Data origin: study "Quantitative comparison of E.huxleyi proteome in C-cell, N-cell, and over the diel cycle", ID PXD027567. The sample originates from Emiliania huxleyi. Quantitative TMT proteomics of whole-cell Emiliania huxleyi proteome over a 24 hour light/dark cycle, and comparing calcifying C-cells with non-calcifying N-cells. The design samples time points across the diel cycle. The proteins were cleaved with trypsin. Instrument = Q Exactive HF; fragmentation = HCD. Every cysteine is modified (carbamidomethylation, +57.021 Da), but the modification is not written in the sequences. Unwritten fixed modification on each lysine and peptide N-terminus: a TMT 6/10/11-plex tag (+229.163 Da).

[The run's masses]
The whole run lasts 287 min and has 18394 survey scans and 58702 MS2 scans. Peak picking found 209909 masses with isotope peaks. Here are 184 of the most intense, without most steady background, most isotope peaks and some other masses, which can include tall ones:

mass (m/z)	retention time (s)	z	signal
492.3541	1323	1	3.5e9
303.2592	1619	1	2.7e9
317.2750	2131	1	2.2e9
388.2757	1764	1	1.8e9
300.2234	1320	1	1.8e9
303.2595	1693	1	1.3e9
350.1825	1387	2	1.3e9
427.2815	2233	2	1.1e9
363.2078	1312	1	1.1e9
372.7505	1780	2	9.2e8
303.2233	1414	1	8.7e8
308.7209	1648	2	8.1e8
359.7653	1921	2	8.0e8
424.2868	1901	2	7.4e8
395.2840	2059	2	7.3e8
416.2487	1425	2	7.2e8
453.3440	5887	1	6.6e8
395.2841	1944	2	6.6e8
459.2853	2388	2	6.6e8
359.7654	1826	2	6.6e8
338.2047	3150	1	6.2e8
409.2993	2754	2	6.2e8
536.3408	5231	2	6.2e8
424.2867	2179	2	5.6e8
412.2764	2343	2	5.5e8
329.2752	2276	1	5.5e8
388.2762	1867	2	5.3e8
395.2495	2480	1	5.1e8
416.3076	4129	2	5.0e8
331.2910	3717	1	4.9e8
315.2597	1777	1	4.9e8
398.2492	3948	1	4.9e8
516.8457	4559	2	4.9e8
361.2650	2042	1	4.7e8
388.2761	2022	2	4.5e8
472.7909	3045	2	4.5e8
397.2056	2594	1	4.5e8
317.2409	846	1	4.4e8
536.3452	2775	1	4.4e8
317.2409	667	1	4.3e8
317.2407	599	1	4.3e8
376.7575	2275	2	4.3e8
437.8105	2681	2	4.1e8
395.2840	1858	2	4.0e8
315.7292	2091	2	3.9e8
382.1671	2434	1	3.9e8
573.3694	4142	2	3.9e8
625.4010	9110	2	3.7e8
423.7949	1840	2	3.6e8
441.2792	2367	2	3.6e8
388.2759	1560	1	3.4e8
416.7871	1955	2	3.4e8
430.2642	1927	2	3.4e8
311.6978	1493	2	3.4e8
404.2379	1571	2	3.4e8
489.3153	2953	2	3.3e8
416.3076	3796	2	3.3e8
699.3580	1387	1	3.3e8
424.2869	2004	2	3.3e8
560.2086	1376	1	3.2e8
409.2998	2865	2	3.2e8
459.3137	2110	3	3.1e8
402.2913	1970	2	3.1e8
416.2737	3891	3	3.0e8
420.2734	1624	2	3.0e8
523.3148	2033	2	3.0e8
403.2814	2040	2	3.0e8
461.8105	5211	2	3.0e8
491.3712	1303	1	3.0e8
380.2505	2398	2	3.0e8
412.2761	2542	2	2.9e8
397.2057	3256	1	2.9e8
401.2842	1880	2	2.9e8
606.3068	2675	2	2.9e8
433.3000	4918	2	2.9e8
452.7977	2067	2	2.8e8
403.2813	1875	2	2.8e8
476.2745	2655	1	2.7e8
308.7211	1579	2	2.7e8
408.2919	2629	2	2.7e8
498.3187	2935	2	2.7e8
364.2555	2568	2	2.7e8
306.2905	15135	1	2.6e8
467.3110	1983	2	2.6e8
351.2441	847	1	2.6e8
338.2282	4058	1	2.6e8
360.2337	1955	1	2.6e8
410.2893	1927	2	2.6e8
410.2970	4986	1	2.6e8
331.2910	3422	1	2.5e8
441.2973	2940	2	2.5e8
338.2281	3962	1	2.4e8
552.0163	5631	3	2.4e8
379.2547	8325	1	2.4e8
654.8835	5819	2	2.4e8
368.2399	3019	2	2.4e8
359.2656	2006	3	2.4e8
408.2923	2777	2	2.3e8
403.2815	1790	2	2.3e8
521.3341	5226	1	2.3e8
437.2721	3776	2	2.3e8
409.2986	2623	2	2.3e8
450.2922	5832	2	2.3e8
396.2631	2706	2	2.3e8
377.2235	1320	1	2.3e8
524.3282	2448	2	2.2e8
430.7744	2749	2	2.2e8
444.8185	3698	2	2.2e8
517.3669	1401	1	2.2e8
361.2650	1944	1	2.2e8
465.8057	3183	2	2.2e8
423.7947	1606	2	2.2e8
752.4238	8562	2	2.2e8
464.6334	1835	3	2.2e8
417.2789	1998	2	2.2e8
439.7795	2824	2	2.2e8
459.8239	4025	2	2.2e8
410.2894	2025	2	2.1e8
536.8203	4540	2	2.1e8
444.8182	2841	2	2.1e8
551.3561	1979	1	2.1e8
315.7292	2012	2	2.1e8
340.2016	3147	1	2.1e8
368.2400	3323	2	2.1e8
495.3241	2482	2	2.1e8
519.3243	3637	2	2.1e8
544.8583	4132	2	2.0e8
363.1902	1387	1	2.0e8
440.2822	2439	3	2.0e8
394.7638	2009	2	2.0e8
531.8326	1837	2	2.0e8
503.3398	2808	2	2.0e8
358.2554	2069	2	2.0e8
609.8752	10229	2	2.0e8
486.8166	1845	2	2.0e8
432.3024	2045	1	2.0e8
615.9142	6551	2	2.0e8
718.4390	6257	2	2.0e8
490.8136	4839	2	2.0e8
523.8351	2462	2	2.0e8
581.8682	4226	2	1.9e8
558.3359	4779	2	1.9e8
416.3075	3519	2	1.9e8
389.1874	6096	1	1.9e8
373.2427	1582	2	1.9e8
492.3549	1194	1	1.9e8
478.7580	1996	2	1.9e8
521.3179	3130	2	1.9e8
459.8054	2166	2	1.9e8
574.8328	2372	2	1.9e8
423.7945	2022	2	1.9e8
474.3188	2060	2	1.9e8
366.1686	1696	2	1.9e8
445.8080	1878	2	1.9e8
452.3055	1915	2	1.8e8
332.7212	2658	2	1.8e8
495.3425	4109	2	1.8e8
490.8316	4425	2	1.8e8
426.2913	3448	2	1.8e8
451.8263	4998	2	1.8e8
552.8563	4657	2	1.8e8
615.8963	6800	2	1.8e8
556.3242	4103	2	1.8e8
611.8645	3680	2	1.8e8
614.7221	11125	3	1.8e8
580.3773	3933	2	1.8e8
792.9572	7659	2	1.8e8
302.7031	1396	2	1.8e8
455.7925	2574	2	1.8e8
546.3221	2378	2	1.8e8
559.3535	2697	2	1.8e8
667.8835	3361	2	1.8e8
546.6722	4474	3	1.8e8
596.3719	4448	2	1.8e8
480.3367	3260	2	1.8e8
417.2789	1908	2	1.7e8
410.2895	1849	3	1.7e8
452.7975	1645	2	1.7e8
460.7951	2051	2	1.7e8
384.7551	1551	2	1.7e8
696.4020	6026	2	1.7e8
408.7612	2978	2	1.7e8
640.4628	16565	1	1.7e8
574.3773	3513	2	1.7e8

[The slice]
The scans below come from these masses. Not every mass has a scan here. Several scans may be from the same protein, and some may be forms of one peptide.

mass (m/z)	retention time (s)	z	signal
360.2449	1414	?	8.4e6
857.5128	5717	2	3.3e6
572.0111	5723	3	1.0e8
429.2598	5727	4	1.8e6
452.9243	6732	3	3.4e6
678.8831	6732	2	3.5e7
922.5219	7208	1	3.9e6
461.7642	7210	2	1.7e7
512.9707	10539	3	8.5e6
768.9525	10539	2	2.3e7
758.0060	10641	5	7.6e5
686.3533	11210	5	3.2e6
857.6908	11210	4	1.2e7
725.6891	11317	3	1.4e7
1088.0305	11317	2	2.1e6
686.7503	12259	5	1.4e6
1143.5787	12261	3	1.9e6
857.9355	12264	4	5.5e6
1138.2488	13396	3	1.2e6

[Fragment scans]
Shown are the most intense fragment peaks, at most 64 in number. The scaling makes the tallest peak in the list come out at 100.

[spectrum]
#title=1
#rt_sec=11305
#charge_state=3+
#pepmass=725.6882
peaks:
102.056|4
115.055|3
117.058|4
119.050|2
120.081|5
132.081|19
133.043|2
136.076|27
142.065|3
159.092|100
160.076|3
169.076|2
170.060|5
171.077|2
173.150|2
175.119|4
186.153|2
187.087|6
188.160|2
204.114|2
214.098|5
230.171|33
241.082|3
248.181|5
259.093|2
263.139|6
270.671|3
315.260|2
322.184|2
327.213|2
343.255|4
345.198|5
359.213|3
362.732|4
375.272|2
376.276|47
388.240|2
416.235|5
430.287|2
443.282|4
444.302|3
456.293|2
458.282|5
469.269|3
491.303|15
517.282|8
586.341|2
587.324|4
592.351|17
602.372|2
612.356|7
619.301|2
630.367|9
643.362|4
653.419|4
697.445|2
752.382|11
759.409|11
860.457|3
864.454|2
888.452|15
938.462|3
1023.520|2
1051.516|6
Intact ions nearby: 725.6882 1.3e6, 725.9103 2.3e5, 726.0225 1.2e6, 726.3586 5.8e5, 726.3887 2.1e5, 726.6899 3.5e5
Call: GETLEEYWWCTDK
Confidence: confident
Source protein: Adenosylhomocysteinase (EHUX00137_LOCUS45828, A0A6V2YQE6)
Labelled peaks: [(102.06, "E immonium"), (133.04, "C(cam) immonium"), (136.08, "Y immonium"), (159.09, "W immonium"), (230.17, "cleaved tag"), (241.08, "EE-18 internal"), (259.09, "EE internal"), (376.28, "y1"), (388.24, "a2"), (416.24, "b2"), (491.30, "y2"), (517.28, "b3"), (592.35, "y3"), (602.37, "a4"), (612.36, "b4-18"), (630.37, "b4"), (752.38, "y4"), (759.41, "b5"), (860.46, "a6"), (888.45, "b6"), (938.46, "y5"), (1023.52, "a7"), (1051.52, "b7")]

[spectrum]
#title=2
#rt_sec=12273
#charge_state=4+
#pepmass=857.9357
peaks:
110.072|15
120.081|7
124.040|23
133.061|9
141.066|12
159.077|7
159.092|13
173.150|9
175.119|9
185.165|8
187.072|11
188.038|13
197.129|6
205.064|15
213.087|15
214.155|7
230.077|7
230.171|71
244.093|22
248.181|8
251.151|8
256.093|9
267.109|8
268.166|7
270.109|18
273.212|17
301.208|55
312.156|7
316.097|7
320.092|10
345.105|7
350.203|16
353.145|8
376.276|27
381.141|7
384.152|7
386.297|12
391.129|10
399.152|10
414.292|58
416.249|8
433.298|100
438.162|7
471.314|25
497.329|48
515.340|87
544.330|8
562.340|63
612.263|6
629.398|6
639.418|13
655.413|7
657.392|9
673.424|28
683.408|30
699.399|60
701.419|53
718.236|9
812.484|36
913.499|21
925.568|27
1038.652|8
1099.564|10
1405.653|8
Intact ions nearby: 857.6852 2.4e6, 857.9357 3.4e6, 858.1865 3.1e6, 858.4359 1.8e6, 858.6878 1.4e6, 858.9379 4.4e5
Call: ALTWPDGEGM[Oxidation]DQIVDDGGDATLLLHEGK with an M+1 precursor
Confidence: probable
Source protein: Adenosylhomocysteinase (EHUX00137_LOCUS45828, A0A6V2YQE6)
Labelled peaks: [(110.07, "H immonium"), (159.08, "GE-28 internal"), (159.09, "W immonium"), (187.07, "GE internal"), (205.06, "GM[Oxidation] internal"), (213.09, "PD internal"), (230.08, "DGG internal"), (230.17, "cleaved tag"), (244.09, "DQ internal"), (251.15, "LH internal"), (267.11, "HE internal"), (270.11, "PDG internal"), (273.21, "a1"), (301.21, "b1"), (320.09, "GM[Oxidation]D internal"), (345.11, "DDGG internal"), (350.20, "y4^2"), (376.28, "y1"), (386.30, "a2"), (391.13, "M[Oxidation]DQ internal"), (399.15, "PDGE internal"), (414.29, "b2"), (433.30, "y2"), (497.33, "b3-18"), (515.34, "b3"), (544.33, "y3-18"), (562.34, "y3"), (673.42, "a4"), (683.41, "b4-18"), (699.40, "y4"), (701.42, "b4"), (812.48, "y5"), (913.50, "b6"), (925.57, "y6"), (1038.65, "y7"), (1099.56, "b8")]

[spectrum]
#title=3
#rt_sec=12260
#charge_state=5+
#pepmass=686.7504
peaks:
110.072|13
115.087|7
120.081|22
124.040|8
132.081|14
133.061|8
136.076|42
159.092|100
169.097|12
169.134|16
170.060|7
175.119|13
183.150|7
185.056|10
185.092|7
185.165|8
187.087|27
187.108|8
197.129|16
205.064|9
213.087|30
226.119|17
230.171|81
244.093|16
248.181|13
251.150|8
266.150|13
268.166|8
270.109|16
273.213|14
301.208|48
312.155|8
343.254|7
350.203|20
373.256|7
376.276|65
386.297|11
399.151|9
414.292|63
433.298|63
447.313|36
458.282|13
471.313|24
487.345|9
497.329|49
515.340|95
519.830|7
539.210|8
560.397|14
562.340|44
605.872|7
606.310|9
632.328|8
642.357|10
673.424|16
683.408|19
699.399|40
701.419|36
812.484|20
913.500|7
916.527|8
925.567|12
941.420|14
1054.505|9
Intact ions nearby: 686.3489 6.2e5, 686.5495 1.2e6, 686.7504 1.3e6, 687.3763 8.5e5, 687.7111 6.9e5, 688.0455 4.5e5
Call: ALTWPDGEGM[Oxidation]DQIVDDGGDATLLLHEGK with an M+2 precursor
Confidence: probable
Source protein: Adenosylhomocysteinase (EHUX00137_LOCUS45828, A0A6V2YQE6)
Labelled peaks: [(110.07, "H immonium"), (159.09, "W immonium"), (185.09, "PD-28 internal"), (205.06, "GM[Oxidation] internal"), (213.09, "PD internal"), (230.17, "cleaved tag"), (244.09, "DQ internal"), (251.15, "LH internal"), (270.11, "PDG internal"), (273.21, "a1"), (301.21, "b1"), (350.20, "y4^2"), (376.28, "y1"), (386.30, "a2"), (399.15, "PDGE internal"), (414.29, "b2"), (433.30, "y2"), (487.35, "a3"), (497.33, "b3-18"), (515.34, "b3"), (519.83, "y7^2"), (562.34, "y3"), (605.87, "y9^2"), (673.42, "a4"), (683.41, "b4-18"), (699.40, "y4"), (701.42, "b4"), (812.48, "y5"), (913.50, "b6"), (925.57, "y6")]

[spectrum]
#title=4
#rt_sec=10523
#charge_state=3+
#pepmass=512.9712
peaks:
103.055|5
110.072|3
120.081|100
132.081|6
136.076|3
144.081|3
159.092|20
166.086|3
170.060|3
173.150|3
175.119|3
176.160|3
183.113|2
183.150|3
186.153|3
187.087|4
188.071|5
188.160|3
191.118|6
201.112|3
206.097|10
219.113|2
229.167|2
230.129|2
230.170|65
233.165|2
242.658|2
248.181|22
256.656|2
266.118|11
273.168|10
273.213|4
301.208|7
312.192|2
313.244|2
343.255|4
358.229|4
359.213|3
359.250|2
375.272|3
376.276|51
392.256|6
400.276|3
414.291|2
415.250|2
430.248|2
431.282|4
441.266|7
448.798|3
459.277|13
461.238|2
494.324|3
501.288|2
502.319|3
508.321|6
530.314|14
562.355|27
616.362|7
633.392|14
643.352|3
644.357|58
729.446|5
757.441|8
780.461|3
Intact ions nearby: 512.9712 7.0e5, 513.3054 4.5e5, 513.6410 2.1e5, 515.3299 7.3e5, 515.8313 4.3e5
Call: AGTANIFAWK
Confidence: confident
Source protein: Adenosylhomocysteinase (EHUX00137_LOCUS45828, A0A6V2YQE6)
Labelled peaks: [(120.08, "F immonium"), (159.09, "W immonium"), (191.12, "FA-28 internal"), (219.11, "FA internal"), (230.17, "cleaved tag"), (273.17, "y2-17^2"), (273.21, "a1"), (301.21, "b1"), (358.23, "b2"), (359.25, "y1-17"), (376.28, "y1"), (431.28, "a3"), (441.27, "b3-18"), (459.28, "b3"), (502.32, "a4"), (530.31, "b4"), (562.36, "y2"), (616.36, "y3-17"), (633.39, "y3"), (644.36, "b5"), (729.45, "a6"), (757.44, "b6"), (780.46, "y4")]

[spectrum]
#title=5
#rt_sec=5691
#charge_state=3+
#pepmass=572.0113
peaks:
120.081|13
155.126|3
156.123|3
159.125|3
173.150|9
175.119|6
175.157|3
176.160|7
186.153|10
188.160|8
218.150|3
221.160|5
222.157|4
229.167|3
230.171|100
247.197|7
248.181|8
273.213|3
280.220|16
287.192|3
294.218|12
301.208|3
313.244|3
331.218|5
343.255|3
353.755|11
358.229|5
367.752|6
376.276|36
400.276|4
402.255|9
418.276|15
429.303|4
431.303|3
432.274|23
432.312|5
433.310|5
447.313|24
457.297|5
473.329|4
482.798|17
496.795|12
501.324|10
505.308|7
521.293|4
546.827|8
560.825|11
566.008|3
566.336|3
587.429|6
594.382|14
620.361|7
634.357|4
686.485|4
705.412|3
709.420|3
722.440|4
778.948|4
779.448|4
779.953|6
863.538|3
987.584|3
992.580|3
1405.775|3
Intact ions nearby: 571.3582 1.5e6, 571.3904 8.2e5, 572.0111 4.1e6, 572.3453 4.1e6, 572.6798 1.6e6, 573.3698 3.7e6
Call: KFEEQFAK
Confidence: confident
Source protein: Adenosylhomocysteinase (EHUX00137_LOCUS45828, A0A6V2YQE6)
Labelled peaks: [(120.08, "F immonium"), (230.17, "cleaved tag"), (294.22, "b1^2"), (367.75, "b2^2"), (376.28, "y1"), (429.30, "y2-18"), (432.27, "b3^2"), (447.31, "y2"), (496.80, "b4^2"), (560.83, "b5^2"), (566.01, "precursor-18^3"), (566.34, "precursor-17^3"), (587.43, "b1"), (594.38, "y3"), (634.36, "b6^2"), (705.41, "y4-17"), (722.44, "y4"), (863.54, "b3"), (992.58, "b4")]

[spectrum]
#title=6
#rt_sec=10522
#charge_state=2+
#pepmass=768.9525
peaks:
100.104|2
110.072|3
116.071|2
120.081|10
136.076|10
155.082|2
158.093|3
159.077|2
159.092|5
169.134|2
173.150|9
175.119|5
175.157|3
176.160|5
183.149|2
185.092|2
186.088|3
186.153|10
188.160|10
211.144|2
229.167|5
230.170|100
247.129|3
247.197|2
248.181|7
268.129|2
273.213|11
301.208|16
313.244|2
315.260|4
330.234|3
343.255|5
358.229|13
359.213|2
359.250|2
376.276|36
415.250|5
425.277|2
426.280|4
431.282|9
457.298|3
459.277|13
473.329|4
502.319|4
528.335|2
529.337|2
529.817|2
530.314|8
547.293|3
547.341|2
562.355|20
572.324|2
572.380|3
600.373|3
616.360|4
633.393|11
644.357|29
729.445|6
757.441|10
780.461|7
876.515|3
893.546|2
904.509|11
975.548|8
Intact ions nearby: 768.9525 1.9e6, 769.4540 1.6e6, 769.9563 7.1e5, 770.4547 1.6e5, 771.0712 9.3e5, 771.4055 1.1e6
The same neutral mass as scan 4, at another charge and at about the same time. The peaks in common include that scan's b3, b4, b5, b6, y1, y2, y3 and y4.
Call: AGTANIFAWK
Confidence: confident
Source protein: Adenosylhomocysteinase (EHUX00137_LOCUS45828, A0A6V2YQE6)
Labelled peaks: [(120.08, "F immonium"), (158.09, "AN-28 internal"), (159.08, "GT internal"), (159.09, "W immonium"), (186.09, "AN internal"), (230.17, "cleaved tag"), (273.21, "a1"), (301.21, "b1"), (330.23, "a2"), (358.23, "b2"), (359.25, "y1-17"), (376.28, "y1"), (431.28, "a3"), (459.28, "b3"), (502.32, "a4"), (530.31, "b4"), (562.36, "y2"), (616.36, "y3-17"), (633.39, "y3"), (644.36, "b5"), (729.45, "a6"), (757.44, "b6"), (780.46, "y4"), (876.52, "y5-17"), (893.55, "y5"), (904.51, "b7"), (975.55, "b8")]

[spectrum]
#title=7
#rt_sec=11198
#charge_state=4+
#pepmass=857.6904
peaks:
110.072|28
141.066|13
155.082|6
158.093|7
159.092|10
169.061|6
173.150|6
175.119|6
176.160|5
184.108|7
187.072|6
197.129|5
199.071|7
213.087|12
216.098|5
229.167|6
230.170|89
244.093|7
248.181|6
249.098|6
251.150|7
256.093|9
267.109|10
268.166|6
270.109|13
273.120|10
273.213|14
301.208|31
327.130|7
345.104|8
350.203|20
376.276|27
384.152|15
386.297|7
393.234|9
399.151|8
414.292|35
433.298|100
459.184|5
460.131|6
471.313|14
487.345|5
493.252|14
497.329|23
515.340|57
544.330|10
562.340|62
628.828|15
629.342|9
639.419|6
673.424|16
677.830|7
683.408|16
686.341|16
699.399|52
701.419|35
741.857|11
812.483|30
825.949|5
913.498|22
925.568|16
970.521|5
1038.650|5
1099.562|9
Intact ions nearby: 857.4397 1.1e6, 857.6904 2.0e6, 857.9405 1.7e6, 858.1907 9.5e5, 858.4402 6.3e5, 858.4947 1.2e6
Call: ALTWPDGEGM[Oxidation]DQIVDDGGDATLLLHEGK
Confidence: probable
Source protein: Adenosylhomocysteinase (EHUX00137_LOCUS45828, A0A6V2YQE6)
Labelled peaks: [(110.07, "H immonium"), (159.09, "W immonium"), (169.06, "GE-18 internal"), (187.07, "GE internal"), (213.09, "PD internal"), (216.10, "DQ-28 internal"), (230.17, "cleaved tag"), (244.09, "DQ internal"), (249.10, "HE-18 internal"), (251.15, "LH internal"), (267.11, "HE internal"), (270.11, "PDG internal"), (273.21, "a1"), (301.21, "b1"), (345.10, "DDGG internal"), (350.20, "y4^2"), (376.28, "y1"), (386.30, "a2"), (399.15, "PDGE internal"), (414.29, "b2"), (433.30, "y2"), (487.35, "a3"), (497.33, "b3-18"), (515.34, "b3"), (544.33, "y3-18"), (562.34, "y3"), (673.42, "a4"), (683.41, "b4-18"), (699.40, "y4"), (701.42, "b4"), (812.48, "y5"), (913.50, "b6"), (925.57, "y6"), (970.52, "b7"), (1038.65, "y7"), (1099.56, "b8")]

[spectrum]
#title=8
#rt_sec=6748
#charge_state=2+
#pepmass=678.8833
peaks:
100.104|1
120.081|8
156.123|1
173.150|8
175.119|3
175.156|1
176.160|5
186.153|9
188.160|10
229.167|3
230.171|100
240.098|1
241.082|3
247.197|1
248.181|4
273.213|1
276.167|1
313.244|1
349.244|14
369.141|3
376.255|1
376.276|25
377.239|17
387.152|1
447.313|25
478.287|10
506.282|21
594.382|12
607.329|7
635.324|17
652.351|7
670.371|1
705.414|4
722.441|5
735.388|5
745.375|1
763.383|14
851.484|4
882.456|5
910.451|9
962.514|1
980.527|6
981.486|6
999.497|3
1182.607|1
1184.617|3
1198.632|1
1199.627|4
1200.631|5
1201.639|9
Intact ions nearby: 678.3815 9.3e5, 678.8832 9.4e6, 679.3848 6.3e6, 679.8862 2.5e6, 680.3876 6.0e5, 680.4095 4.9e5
Compared with scan 5, the neutral mass is about 357.26 Da lighter. The peaks in common include that scan's y1, y2, y3 and y4. Shifted by that mass: scan 5's b3 to 506.28 (b2 here), b4 to 635.32 (b3 here).
Call: FEEQFAK
Confidence: confident
Source protein: Adenosylhomocysteinase (EHUX00137_LOCUS45828, A0A6V2YQE6)
Labelled peaks: [(120.08, "F immonium"), (230.17, "cleaved tag"), (349.24, "a1"), (369.14, "EEQ-18 internal"), (376.28, "y1"), (377.24, "b1"), (387.15, "EEQ internal"), (447.31, "y2"), (478.29, "a2"), (506.28, "b2"), (594.38, "y3"), (607.33, "a3"), (635.32, "b3"), (670.37, "precursor-17^2"), (705.41, "y4-17"), (722.44, "y4"), (735.39, "a4"), (745.38, "b4-18"), (763.38, "b4"), (851.48, "y5"), (882.46, "a5"), (910.45, "b5"), (962.51, "y6-18"), (980.53, "y6"), (981.49, "b6")]

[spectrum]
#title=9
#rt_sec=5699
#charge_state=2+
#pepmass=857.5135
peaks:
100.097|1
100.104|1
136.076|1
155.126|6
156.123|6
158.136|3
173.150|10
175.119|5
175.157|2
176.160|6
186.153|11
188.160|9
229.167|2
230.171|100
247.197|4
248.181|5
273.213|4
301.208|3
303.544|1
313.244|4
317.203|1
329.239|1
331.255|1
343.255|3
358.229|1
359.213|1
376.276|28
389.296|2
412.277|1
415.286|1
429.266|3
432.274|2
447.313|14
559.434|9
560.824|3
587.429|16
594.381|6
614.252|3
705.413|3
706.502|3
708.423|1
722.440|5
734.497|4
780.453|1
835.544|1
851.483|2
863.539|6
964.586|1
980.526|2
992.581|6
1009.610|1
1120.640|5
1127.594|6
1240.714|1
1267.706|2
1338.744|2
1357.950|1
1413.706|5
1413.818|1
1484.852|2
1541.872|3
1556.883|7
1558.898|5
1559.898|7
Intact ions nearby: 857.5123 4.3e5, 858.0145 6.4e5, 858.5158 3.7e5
The same neutral mass as scan 5, at another charge and at about the same time. Shared peaks include scan 5's b1, b3, b4, b5^2, y1, y2, y3 and y4.
Call: KFEEQFAK
Confidence: confident
Source protein: Adenosylhomocysteinase (EHUX00137_LOCUS45828, A0A6V2YQE6)
Labelled peaks: [(230.17, "cleaved tag"), (376.28, "y1"), (447.31, "y2"), (559.43, "a1"), (560.82, "b5^2"), (587.43, "b1"), (594.38, "y3"), (705.41, "y4-17"), (706.50, "a2"), (722.44, "y4"), (734.50, "b2"), (835.54, "a3"), (851.48, "y5"), (863.54, "b3"), (964.59, "a4"), (980.53, "y6"), (992.58, "b4"), (1120.64, "b5"), (1127.59, "y7"), (1267.71, "b6"), (1338.74, "b7")]

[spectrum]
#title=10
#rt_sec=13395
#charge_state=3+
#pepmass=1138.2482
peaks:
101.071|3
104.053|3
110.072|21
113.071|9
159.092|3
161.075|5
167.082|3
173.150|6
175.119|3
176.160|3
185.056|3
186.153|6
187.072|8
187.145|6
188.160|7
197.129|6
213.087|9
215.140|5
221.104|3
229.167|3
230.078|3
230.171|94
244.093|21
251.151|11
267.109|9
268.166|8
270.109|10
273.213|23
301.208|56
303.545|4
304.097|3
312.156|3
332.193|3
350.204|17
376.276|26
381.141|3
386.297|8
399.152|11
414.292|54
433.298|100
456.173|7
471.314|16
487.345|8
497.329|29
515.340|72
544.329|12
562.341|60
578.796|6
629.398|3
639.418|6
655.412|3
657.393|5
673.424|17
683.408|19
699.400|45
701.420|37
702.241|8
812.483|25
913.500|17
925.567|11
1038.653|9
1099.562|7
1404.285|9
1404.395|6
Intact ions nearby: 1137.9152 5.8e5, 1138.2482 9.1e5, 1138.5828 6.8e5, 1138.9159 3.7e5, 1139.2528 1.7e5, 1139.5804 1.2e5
Call: ALTWPDGEGMDQIVDDGGDATLLLHEGK with an M+1 precursor
Confidence: probable
Source protein: Adenosylhomocysteinase (EHUX00137_LOCUS45828, A0A6V2YQE6)
Labelled peaks: [(101.07, "Q immonium"), (104.05, "M immonium"), (110.07, "H immonium"), (159.09, "W immonium"), (187.07, "GE internal"), (187.15, "LT-28 internal"), (197.13, "LT-18 internal"), (213.09, "PD internal"), (215.14, "LT internal"), (230.08, "DGG internal"), (230.17, "cleaved tag"), (244.09, "DQ internal"), (251.15, "LH internal"), (267.11, "HE internal"), (270.11, "PDG internal"), (273.21, "a1"), (301.21, "b1"), (304.10, "GMD internal"), (350.20, "y4^2"), (376.28, "y1"), (386.30, "a2"), (399.15, "PDGE internal"), (414.29, "b2"), (433.30, "y2"), (456.17, "PDGEG internal"), (487.35, "a3"), (497.33, "b3-18"), (515.34, "b3"), (544.33, "y3-18"), (562.34, "y3"), (673.42, "a4"), (683.41, "b4-18"), (699.40, "y4"), (701.42, "b4"), (812.48, "y5"), (913.50, "b6"), (925.57, "y6"), (1038.65, "y7"), (1099.56, "b8")]

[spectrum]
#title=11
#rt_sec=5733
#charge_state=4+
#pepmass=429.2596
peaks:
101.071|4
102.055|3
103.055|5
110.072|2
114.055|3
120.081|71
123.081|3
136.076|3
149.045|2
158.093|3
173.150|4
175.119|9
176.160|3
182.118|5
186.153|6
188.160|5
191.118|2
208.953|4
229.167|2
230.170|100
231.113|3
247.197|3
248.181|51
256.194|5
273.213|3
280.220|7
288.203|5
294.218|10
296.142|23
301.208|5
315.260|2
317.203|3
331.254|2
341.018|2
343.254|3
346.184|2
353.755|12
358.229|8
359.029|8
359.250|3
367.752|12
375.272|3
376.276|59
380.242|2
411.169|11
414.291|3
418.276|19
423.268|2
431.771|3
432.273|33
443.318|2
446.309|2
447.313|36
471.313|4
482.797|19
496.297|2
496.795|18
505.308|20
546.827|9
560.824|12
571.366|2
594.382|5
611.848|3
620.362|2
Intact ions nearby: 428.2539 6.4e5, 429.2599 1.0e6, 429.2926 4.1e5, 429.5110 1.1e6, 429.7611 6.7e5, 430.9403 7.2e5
Same neutral mass as scan 5, in a different charge state. Recurring here: scan 5's b1^2, b2^2, b3^2, b4^2, b5^2, y1, y2 and y3.
Call: KFEEQFAK
Confidence: confident
Source protein: Adenosylhomocysteinase (EHUX00137_LOCUS45828, A0A6V2YQE6)
Labelled peaks: [(101.07, "Q immonium"), (102.06, "E immonium"), (120.08, "F immonium"), (230.17, "cleaved tag"), (294.22, "b1^2"), (359.25, "y1-17"), (367.75, "b2^2"), (376.28, "y1"), (423.27, "b3-18^2"), (432.27, "b3^2"), (447.31, "y2"), (496.80, "b4^2"), (560.82, "b5^2"), (594.38, "y3")]

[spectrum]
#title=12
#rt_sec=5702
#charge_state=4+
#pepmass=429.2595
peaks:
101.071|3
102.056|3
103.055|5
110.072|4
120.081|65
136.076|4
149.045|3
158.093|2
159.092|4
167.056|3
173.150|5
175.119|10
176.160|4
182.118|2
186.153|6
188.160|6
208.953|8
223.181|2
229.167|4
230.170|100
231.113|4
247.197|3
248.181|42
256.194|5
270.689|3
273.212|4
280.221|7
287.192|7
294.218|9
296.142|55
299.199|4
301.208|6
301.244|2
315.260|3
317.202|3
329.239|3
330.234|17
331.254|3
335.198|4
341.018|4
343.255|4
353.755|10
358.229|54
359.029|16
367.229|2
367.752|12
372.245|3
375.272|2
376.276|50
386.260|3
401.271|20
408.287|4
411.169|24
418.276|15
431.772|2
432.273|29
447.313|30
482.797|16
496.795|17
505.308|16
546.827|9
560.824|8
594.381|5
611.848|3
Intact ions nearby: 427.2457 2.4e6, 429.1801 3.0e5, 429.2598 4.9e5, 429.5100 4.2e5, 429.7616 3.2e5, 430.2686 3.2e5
The same precursor as scan 11. Recurring here: scan 11's b1^2, b2^2, b3^2, b4^2, b5^2, y1, y2 and y3.
Call: KFEEQFAK
Confidence: confident
Source protein: Adenosylhomocysteinase (EHUX00137_LOCUS45828, A0A6V2YQE6)
Labelled peaks: [(101.07, "Q immonium"), (102.06, "E immonium"), (120.08, "F immonium"), (230.17, "cleaved tag"), (294.22, "b1^2"), (367.75, "b2^2"), (376.28, "y1"), (432.27, "b3^2"), (447.31, "y2"), (496.80, "b4^2"), (560.82, "b5^2"), (594.38, "y3")]

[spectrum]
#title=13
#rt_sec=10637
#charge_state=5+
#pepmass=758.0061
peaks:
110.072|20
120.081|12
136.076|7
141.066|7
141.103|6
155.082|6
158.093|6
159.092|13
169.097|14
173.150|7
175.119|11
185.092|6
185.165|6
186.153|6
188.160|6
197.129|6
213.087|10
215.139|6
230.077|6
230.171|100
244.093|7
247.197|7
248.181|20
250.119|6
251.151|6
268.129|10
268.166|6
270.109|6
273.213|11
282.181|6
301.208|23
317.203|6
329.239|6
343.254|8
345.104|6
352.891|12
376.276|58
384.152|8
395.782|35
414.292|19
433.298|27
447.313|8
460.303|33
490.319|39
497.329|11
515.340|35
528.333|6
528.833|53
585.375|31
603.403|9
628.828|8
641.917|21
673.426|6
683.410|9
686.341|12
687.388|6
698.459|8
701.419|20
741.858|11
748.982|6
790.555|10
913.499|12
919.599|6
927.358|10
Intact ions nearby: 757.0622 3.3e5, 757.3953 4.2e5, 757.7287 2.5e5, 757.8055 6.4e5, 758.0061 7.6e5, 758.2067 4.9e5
Call: ALTWPDGEGM[Oxidation]DQIVDDGGDATLLLHEGKK with an M+1 precursor
Confidence: probable
Source protein: Adenosylhomocysteinase (EHUX00137_LOCUS45828, A0A6V2YQE6)
Labelled peaks: [(110.07, "H immonium"), (159.09, "W immonium"), (185.09, "PD-28 internal"), (197.13, "LT-18 internal"), (213.09, "PD internal"), (215.14, "LT internal"), (230.08, "DGG internal"), (230.17, "cleaved tag"), (244.09, "DQ internal"), (251.15, "LH internal"), (270.11, "PDG internal"), (273.21, "a1"), (301.21, "b1"), (345.10, "DDGG internal"), (352.89, "y5^3"), (376.28, "y1"), (395.78, "y3^2"), (414.29, "b2"), (460.30, "y4^2"), (497.33, "b3-18"), (515.34, "b3"), (528.83, "y5^2"), (585.38, "y6^2"), (641.92, "y7^2"), (673.43, "a4"), (683.41, "b4-18"), (698.46, "y8^2"), (701.42, "b4"), (748.98, "y9^2"), (790.56, "y3"), (913.50, "b6"), (919.60, "y4")]

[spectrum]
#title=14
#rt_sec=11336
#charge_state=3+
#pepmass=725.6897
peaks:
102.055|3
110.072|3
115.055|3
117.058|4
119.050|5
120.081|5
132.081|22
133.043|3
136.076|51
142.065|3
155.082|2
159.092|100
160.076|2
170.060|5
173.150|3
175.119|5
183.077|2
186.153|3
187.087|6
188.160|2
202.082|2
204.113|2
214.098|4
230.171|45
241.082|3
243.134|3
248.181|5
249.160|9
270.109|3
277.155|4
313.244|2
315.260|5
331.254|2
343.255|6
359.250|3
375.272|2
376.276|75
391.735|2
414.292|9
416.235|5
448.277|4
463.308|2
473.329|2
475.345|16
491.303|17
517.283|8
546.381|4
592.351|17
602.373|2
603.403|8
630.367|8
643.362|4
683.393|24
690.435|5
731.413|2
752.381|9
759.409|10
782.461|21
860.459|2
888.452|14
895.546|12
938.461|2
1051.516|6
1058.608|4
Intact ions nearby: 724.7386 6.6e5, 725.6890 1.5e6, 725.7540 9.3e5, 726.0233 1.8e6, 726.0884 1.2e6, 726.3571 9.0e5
The same precursor as scan 1. The peaks in common include scan 1's b5, b6, b7, y1, y2, y3, y4 and y5.
Call: GETLEEYWWCTDK
Confidence: confident
Source protein: Adenosylhomocysteinase (EHUX00137_LOCUS45828, A0A6V2YQE6)
Labelled peaks: [(102.06, "E immonium"), (133.04, "C(cam) immonium"), (136.08, "Y immonium"), (159.09, "W immonium"), (230.17, "cleaved tag"), (243.13, "LE internal"), (359.25, "y1-17"), (376.28, "y1"), (416.24, "b2"), (491.30, "y2"), (517.28, "b3"), (592.35, "y3"), (602.37, "a4"), (630.37, "b4"), (731.41, "a5"), (752.38, "y4"), (759.41, "b5"), (860.46, "a6"), (888.45, "b6"), (938.46, "y5"), (1051.52, "b7")]

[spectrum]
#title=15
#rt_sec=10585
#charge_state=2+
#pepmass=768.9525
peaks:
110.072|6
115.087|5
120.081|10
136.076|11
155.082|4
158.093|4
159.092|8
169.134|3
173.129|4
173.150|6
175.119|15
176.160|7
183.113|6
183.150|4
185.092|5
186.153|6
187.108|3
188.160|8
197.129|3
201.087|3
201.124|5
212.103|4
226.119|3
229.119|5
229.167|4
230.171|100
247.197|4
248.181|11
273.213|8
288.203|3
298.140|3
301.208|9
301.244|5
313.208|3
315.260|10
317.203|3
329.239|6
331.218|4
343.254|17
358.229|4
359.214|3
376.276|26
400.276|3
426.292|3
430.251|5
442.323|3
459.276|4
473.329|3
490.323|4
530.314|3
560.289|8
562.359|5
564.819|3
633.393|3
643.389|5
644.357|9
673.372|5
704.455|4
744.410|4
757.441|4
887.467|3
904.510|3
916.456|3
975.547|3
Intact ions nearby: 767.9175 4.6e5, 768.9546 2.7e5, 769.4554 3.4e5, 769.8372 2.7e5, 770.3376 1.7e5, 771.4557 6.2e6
Same precursor as scan 6. Shared peaks include that scan's b4, b5, b6, b7, b8, y1, y2 and y3.
Call: AGTANIFAWK
Confidence: confident
Source protein: Adenosylhomocysteinase (EHUX00137_LOCUS45828, A0A6V2YQE6)
Labelled peaks: [(120.08, "F immonium"), (159.09, "W immonium"), (230.17, "cleaved tag"), (273.21, "a1"), (301.21, "b1"), (358.23, "b2"), (376.28, "y1"), (459.28, "b3"), (530.31, "b4"), (562.36, "y2"), (633.39, "y3"), (644.36, "b5"), (757.44, "b6"), (904.51, "b7"), (975.55, "b8")]

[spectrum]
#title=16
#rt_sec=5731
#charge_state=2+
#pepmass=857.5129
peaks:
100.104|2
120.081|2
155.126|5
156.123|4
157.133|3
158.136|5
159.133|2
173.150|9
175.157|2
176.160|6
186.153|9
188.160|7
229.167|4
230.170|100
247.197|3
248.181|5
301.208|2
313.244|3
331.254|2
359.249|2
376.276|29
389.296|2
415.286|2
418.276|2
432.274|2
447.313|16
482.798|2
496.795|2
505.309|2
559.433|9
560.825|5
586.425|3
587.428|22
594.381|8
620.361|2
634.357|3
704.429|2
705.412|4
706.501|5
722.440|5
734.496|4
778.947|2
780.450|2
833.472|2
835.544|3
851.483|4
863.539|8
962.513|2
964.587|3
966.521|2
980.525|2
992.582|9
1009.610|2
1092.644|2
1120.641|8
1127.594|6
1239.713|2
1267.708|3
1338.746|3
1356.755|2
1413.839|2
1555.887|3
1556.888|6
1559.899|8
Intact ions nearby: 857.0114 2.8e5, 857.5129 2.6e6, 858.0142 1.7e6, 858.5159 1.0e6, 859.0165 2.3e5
Same neutral mass as scan 5, at another charge. The peaks in common include scan 5's b4, b4^2, b5^2, b6^2, y1, y2, y3 and y4.
Call: KFEEQFAK
Confidence: confident
Source protein: Adenosylhomocysteinase (EHUX00137_LOCUS45828, A0A6V2YQE6)
Labelled peaks: [(120.08, "F immonium"), (230.17, "cleaved tag"), (359.25, "y1-17"), (376.28, "y1"), (447.31, "y2"), (496.80, "b4^2"), (559.43, "a1"), (560.83, "b5^2"), (587.43, "b1"), (594.38, "y3"), (634.36, "b6^2"), (704.43, "y4-18"), (705.41, "y4-17"), (706.50, "a2"), (722.44, "y4"), (734.50, "b2"), (833.47, "y5-18"), (835.54, "a3"), (851.48, "y5"), (863.54, "b3"), (962.51, "y6-18"), (964.59, "a4"), (980.53, "y6"), (992.58, "b4"), (1092.64, "a5"), (1120.64, "b5"), (1127.59, "y7"), (1239.71, "a6"), (1267.71, "b6"), (1338.75, "b7")]

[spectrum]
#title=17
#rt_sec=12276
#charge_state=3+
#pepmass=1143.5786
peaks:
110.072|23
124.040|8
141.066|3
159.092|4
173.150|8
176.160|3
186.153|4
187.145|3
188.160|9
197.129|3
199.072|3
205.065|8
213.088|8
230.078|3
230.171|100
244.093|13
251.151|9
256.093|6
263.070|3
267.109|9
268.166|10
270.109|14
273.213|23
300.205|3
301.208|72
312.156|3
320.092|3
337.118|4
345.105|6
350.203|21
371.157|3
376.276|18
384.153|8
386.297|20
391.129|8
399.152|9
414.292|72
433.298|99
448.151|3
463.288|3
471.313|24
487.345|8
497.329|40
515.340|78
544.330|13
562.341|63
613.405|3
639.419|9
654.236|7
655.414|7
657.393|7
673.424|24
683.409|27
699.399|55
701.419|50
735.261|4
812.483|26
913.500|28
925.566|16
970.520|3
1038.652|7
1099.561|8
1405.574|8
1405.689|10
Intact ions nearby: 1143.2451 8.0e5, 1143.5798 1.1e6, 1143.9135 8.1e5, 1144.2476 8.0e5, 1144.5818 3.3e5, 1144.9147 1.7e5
Call: ALTWPDGEGM[Oxidation]DQIVDDGGDATLLLHEGK with an M+1 precursor
Confidence: confident
Source protein: Adenosylhomocysteinase (EHUX00137_LOCUS45828, A0A6V2YQE6)
Labelled peaks: [(110.07, "H immonium"), (159.09, "W immonium"), (205.07, "GM[Oxidation] internal"), (213.09, "PD internal"), (230.08, "DGG internal"), (230.17, "cleaved tag"), (244.09, "DQ internal"), (251.15, "LH internal"), (263.07, "M[Oxidation]D internal"), (267.11, "HE internal"), (270.11, "PDG internal"), (273.21, "a1"), (301.21, "b1"), (320.09, "GM[Oxidation]D internal"), (345.11, "DDGG internal"), (350.20, "y4^2"), (376.28, "y1"), (386.30, "a2"), (391.13, "M[Oxidation]DQ internal"), (399.15, "PDGE internal"), (414.29, "b2"), (433.30, "y2"), (448.15, "GM[Oxidation]DQ internal"), (463.29, "y6^2"), (487.35, "a3"), (497.33, "b3-18"), (515.34, "b3"), (544.33, "y3-18"), (562.34, "y3"), (673.42, "a4"), (683.41, "b4-18"), (699.40, "y4"), (701.42, "b4"), (812.48, "y5"), (913.50, "b6"), (925.57, "y6"), (970.52, "b7"), (1038.65, "y7"), (1099.56, "b8")]

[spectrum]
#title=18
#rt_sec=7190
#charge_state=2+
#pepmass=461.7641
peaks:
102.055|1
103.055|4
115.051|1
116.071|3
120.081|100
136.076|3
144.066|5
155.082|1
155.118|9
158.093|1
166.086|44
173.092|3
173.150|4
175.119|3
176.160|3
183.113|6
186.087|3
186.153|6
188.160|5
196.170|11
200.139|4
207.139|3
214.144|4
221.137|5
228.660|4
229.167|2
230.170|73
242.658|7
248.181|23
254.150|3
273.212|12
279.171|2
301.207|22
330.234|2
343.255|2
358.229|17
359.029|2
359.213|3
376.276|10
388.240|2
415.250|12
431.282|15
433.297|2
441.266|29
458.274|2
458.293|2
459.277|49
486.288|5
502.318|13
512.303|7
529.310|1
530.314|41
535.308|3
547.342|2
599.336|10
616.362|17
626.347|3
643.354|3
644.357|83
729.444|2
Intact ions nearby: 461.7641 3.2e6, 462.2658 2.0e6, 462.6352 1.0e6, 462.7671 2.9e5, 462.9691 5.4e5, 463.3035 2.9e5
Relative to scan 6, the neutral mass is about 614.38 Da lighter. Shared peaks include scan 6's b1, b2, b3, b4 and b5. Moved by the same mass: scan 6's y4 to 166.09 (y1 here), y5 to 279.17 (y2 here).
Call: AGTANIF
Confidence: confident
Source protein: Adenosylhomocysteinase (EHUX00137_LOCUS45828, A0A6V2YQE6)
Labelled peaks: [(120.08, "F immonium"), (155.08, "TA-18 internal"), (158.09, "AN-28 internal"), (166.09, "y1"), (173.09, "TA internal"), (186.09, "AN internal"), (230.17, "cleaved tag"), (273.21, "a1"), (279.17, "y2"), (301.21, "b1"), (330.23, "a2"), (358.23, "b2"), (431.28, "a3"), (441.27, "b3-18"), (459.28, "b3"), (502.32, "a4"), (512.30, "b4-18"), (530.31, "b4"), (616.36, "a5"), (626.35, "b5-18"), (644.36, "b5")]

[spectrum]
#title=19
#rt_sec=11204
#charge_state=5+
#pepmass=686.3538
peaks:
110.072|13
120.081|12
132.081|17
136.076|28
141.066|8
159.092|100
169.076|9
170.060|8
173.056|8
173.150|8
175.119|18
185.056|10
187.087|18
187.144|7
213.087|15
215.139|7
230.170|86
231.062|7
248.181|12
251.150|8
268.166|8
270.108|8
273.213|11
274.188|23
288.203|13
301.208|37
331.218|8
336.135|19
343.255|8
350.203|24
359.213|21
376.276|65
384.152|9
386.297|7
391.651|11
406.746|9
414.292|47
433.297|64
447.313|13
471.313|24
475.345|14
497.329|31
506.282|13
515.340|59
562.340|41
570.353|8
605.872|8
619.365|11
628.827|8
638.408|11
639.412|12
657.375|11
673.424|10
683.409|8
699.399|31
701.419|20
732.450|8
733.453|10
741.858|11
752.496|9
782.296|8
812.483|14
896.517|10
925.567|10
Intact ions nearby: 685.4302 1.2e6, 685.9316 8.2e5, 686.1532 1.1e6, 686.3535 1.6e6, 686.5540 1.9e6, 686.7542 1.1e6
The same neutral mass as scan 7, at another charge and at about the same time. The peaks in common include scan 7's b4, y1, y2, y3, y4, y4^2, y5 and y6.
Call: ALTWPDGEGM[Oxidation]DQIVDDGGDATLLLHEGK
Confidence: probable
Source protein: Adenosylhomocysteinase (EHUX00137_LOCUS45828, A0A6V2YQE6)
Labelled peaks: [(110.07, "H immonium"), (159.09, "W immonium"), (173.06, "DG internal"), (187.14, "LT-28 internal"), (213.09, "PD internal"), (215.14, "LT internal"), (230.17, "cleaved tag"), (231.06, "DD internal"), (251.15, "LH internal"), (270.11, "PDG internal"), (273.21, "a1"), (301.21, "b1"), (350.20, "y4^2"), (376.28, "y1"), (386.30, "a2"), (406.75, "y5^2"), (414.29, "b2"), (433.30, "y2"), (497.33, "b3-18"), (515.34, "b3"), (562.34, "y3"), (570.35, "y8^2"), (605.87, "y9^2"), (673.42, "a4"), (683.41, "b4-18"), (699.40, "y4"), (701.42, "b4"), (812.48, "y5"), (925.57, "y6")]

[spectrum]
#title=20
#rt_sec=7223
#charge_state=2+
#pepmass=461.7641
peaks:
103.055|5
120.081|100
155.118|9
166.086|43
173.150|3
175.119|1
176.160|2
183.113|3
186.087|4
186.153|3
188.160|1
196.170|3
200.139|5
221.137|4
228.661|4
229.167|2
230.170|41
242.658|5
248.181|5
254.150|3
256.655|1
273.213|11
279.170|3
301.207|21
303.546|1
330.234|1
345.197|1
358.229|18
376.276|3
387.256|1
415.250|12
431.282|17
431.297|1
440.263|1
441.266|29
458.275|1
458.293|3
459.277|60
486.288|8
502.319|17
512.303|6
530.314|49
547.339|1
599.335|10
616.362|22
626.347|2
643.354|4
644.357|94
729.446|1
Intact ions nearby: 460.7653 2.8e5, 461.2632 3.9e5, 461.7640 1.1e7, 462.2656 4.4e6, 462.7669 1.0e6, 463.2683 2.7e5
The same precursor as scan 18. The peaks in common include scan 18's b1, b2, b3, b4, b5, y1 and y2.
Call: AGTANIF
Confidence: confident
Source protein: Adenosylhomocysteinase (EHUX00137_LOCUS45828, A0A6V2YQE6)
Labelled peaks: [(120.08, "F immonium"), (166.09, "y1"), (186.09, "AN internal"), (230.17, "cleaved tag"), (273.21, "a1"), (279.17, "y2"), (301.21, "b1"), (330.23, "a2"), (358.23, "b2"), (431.28, "a3"), (441.27, "b3-18"), (459.28, "b3"), (502.32, "a4"), (512.30, "b4-18"), (530.31, "b4"), (616.36, "a5"), (626.35, "b5-18"), (644.36, "b5")]

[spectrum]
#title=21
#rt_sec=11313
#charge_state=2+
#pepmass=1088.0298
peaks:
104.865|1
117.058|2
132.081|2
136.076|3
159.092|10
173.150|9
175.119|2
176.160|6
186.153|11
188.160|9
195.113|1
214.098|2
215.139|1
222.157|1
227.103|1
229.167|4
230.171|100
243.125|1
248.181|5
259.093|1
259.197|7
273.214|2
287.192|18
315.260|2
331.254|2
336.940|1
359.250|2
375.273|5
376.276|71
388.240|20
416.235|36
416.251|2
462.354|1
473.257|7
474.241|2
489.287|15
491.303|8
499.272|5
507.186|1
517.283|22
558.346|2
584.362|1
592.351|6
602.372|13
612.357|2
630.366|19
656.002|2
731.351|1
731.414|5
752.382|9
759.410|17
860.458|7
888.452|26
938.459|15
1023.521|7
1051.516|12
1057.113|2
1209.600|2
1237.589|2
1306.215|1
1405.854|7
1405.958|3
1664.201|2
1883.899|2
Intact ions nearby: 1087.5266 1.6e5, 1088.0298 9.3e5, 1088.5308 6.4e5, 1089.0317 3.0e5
Same neutral mass as scan 14, at another charge and at about the same time. Recurring here: scan 14's b5, b6, b7, y1, y2, y3, y4 and y5.
Call: GETLEEYWWCTDK
Confidence: confident
Source protein: Adenosylhomocysteinase (EHUX00137_LOCUS45828, A0A6V2YQE6)
Labelled peaks: [(136.08, "Y immonium"), (159.09, "W immonium"), (215.14, "TL internal"), (230.17, "cleaved tag"), (259.09, "EE internal"), (259.20, "a1"), (287.19, "b1"), (359.25, "y1-17"), (376.28, "y1"), (388.24, "a2"), (416.24, "b2"), (489.29, "a3"), (491.30, "y2"), (499.27, "b3-18"), (517.28, "b3"), (592.35, "y3"), (602.37, "a4"), (612.36, "b4-18"), (630.37, "b4"), (731.41, "a5"), (752.38, "y4"), (759.41, "b5"), (860.46, "a6"), (888.45, "b6"), (938.46, "y5"), (1023.52, "a7"), (1051.52, "b7"), (1209.60, "a8"), (1237.59, "b8")]

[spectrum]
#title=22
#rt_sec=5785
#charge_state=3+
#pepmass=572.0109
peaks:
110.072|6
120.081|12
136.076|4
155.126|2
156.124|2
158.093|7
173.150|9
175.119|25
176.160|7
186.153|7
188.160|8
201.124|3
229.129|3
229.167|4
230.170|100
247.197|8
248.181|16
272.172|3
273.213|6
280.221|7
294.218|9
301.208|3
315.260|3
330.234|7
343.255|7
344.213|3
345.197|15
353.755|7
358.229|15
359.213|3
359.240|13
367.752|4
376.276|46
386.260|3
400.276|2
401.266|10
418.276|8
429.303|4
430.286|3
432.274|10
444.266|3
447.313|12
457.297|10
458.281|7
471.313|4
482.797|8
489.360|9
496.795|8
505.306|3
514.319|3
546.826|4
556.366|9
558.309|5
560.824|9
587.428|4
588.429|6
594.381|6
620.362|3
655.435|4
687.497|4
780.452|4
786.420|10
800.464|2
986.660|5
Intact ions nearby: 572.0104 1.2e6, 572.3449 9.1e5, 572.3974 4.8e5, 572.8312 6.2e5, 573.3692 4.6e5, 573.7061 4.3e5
Same neutral mass as scan 16, at another charge. Shared peaks include that scan's b1, b4^2, b5^2, y1, y2 and y3.
Call: KFEEQFAK
Confidence: confident
Source protein: Adenosylhomocysteinase (EHUX00137_LOCUS45828, A0A6V2YQE6)
Labelled peaks: [(120.08, "F immonium"), (230.17, "cleaved tag"), (294.22, "b1^2"), (359.24, "b2-17^2"), (367.75, "b2^2"), (376.28, "y1"), (429.30, "y2-18"), (430.29, "y2-17"), (432.27, "b3^2"), (447.31, "y2"), (496.80, "b4^2"), (560.82, "b5^2"), (587.43, "b1"), (594.38, "y3")]

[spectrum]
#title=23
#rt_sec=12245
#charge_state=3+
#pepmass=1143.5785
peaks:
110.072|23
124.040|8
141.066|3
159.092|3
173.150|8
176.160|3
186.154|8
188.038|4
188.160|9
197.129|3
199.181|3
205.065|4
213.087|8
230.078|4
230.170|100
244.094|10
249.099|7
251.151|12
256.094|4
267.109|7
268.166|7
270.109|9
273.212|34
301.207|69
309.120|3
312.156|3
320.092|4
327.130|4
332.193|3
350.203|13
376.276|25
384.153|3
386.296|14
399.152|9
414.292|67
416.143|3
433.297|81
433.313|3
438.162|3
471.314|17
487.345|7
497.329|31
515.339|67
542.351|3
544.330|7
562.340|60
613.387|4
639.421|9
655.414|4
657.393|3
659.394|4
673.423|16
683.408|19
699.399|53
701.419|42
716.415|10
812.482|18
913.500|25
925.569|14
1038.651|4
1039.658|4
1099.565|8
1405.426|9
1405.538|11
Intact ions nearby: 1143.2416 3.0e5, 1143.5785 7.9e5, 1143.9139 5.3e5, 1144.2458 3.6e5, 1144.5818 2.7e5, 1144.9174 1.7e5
Call: ALTWPDGEGM[Oxidation]DQIVDDGGDATLLLHEGK with an M+1 precursor
Confidence: probable
Source protein: Adenosylhomocysteinase (EHUX00137_LOCUS45828, A0A6V2YQE6)
Labelled peaks: [(110.07, "H immonium"), (159.09, "W immonium"), (205.07, "GM[Oxidation] internal"), (213.09, "PD internal"), (230.08, "DGG internal"), (230.17, "cleaved tag"), (244.09, "DQ internal"), (249.10, "HE-18 internal"), (251.15, "LH internal"), (267.11, "HE internal"), (270.11, "PDG internal"), (273.21, "a1"), (301.21, "b1"), (320.09, "GM[Oxidation]D internal"), (350.20, "y4^2"), (376.28, "y1"), (386.30, "a2"), (399.15, "PDGE internal"), (414.29, "b2"), (433.30, "y2"), (487.35, "a3"), (497.33, "b3-18"), (515.34, "b3"), (544.33, "y3-18"), (562.34, "y3"), (673.42, "a4"), (683.41, "b4-18"), (699.40, "y4"), (701.42, "b4"), (812.48, "y5"), (913.50, "b6"), (925.57, "y6"), (1038.65, "y7"), (1039.66, "y7 iso1"), (1099.57, "b8")]

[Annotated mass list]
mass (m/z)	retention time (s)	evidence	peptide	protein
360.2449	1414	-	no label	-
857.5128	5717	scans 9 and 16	KFEEQFAK	Adenosylhomocysteinase (A0A6V2YQE6)
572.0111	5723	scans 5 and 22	KFEEQFAK	Adenosylhomocysteinase (A0A6V2YQE6)
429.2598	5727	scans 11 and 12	KFEEQFAK	Adenosylhomocysteinase (A0A6V2YQE6)
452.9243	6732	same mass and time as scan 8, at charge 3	FEEQFAK	Adenosylhomocysteinase (A0A6V2YQE6)
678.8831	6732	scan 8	FEEQFAK	Adenosylhomocysteinase (A0A6V2YQE6)
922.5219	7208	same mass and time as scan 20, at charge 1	AGTANIF	Adenosylhomocysteinase (A0A6V2YQE6)
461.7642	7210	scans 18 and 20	AGTANIF	Adenosylhomocysteinase (A0A6V2YQE6)
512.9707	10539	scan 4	AGTANIFAWK	Adenosylhomocysteinase (A0A6V2YQE6)
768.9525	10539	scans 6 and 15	AGTANIFAWK	Adenosylhomocysteinase (A0A6V2YQE6)
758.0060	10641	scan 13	ALTWPDGEGM[Oxidation]DQIVDDGGDATLLLHEGKK with an M+1 precursor	Adenosylhomocysteinase (A0A6V2YQE6)
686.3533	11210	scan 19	ALTWPDGEGM[Oxidation]DQIVDDGGDATLLLHEGK	Adenosylhomocysteinase (A0A6V2YQE6)
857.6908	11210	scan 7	ALTWPDGEGM[Oxidation]DQIVDDGGDATLLLHEGK	Adenosylhomocysteinase (A0A6V2YQE6)
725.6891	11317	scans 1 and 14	GETLEEYWWCTDK	Adenosylhomocysteinase (A0A6V2YQE6)
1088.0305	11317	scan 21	GETLEEYWWCTDK	Adenosylhomocysteinase (A0A6V2YQE6)
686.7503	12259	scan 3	ALTWPDGEGM[Oxidation]DQIVDDGGDATLLLHEGK with an M+2 precursor	Adenosylhomocysteinase (A0A6V2YQE6)
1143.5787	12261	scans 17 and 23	ALTWPDGEGM[Oxidation]DQIVDDGGDATLLLHEGK with an M+1 precursor	Adenosylhomocysteinase (A0A6V2YQE6)
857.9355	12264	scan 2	ALTWPDGEGM[Oxidation]DQIVDDGGDATLLLHEGK with an M+1 precursor	Adenosylhomocysteinase (A0A6V2YQE6)
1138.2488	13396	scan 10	ALTWPDGEGMDQIVDDGGDATLLLHEGK with an M+1 precursor	Adenosylhomocysteinase (A0A6V2YQE6)

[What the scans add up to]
- Scans 1, 2, 3, 4, 5, 6, 7, 8, 9, 10, 11, 12, 13, 14, 15, 16, 17, 18, 19, 20, 21, 22 and 23: 7 peptides of Adenosylhomocysteinase (EHUX00137_LOCUS45828, A0A6V2YQE6). These scans cover residues 125-183 of its 513 residues.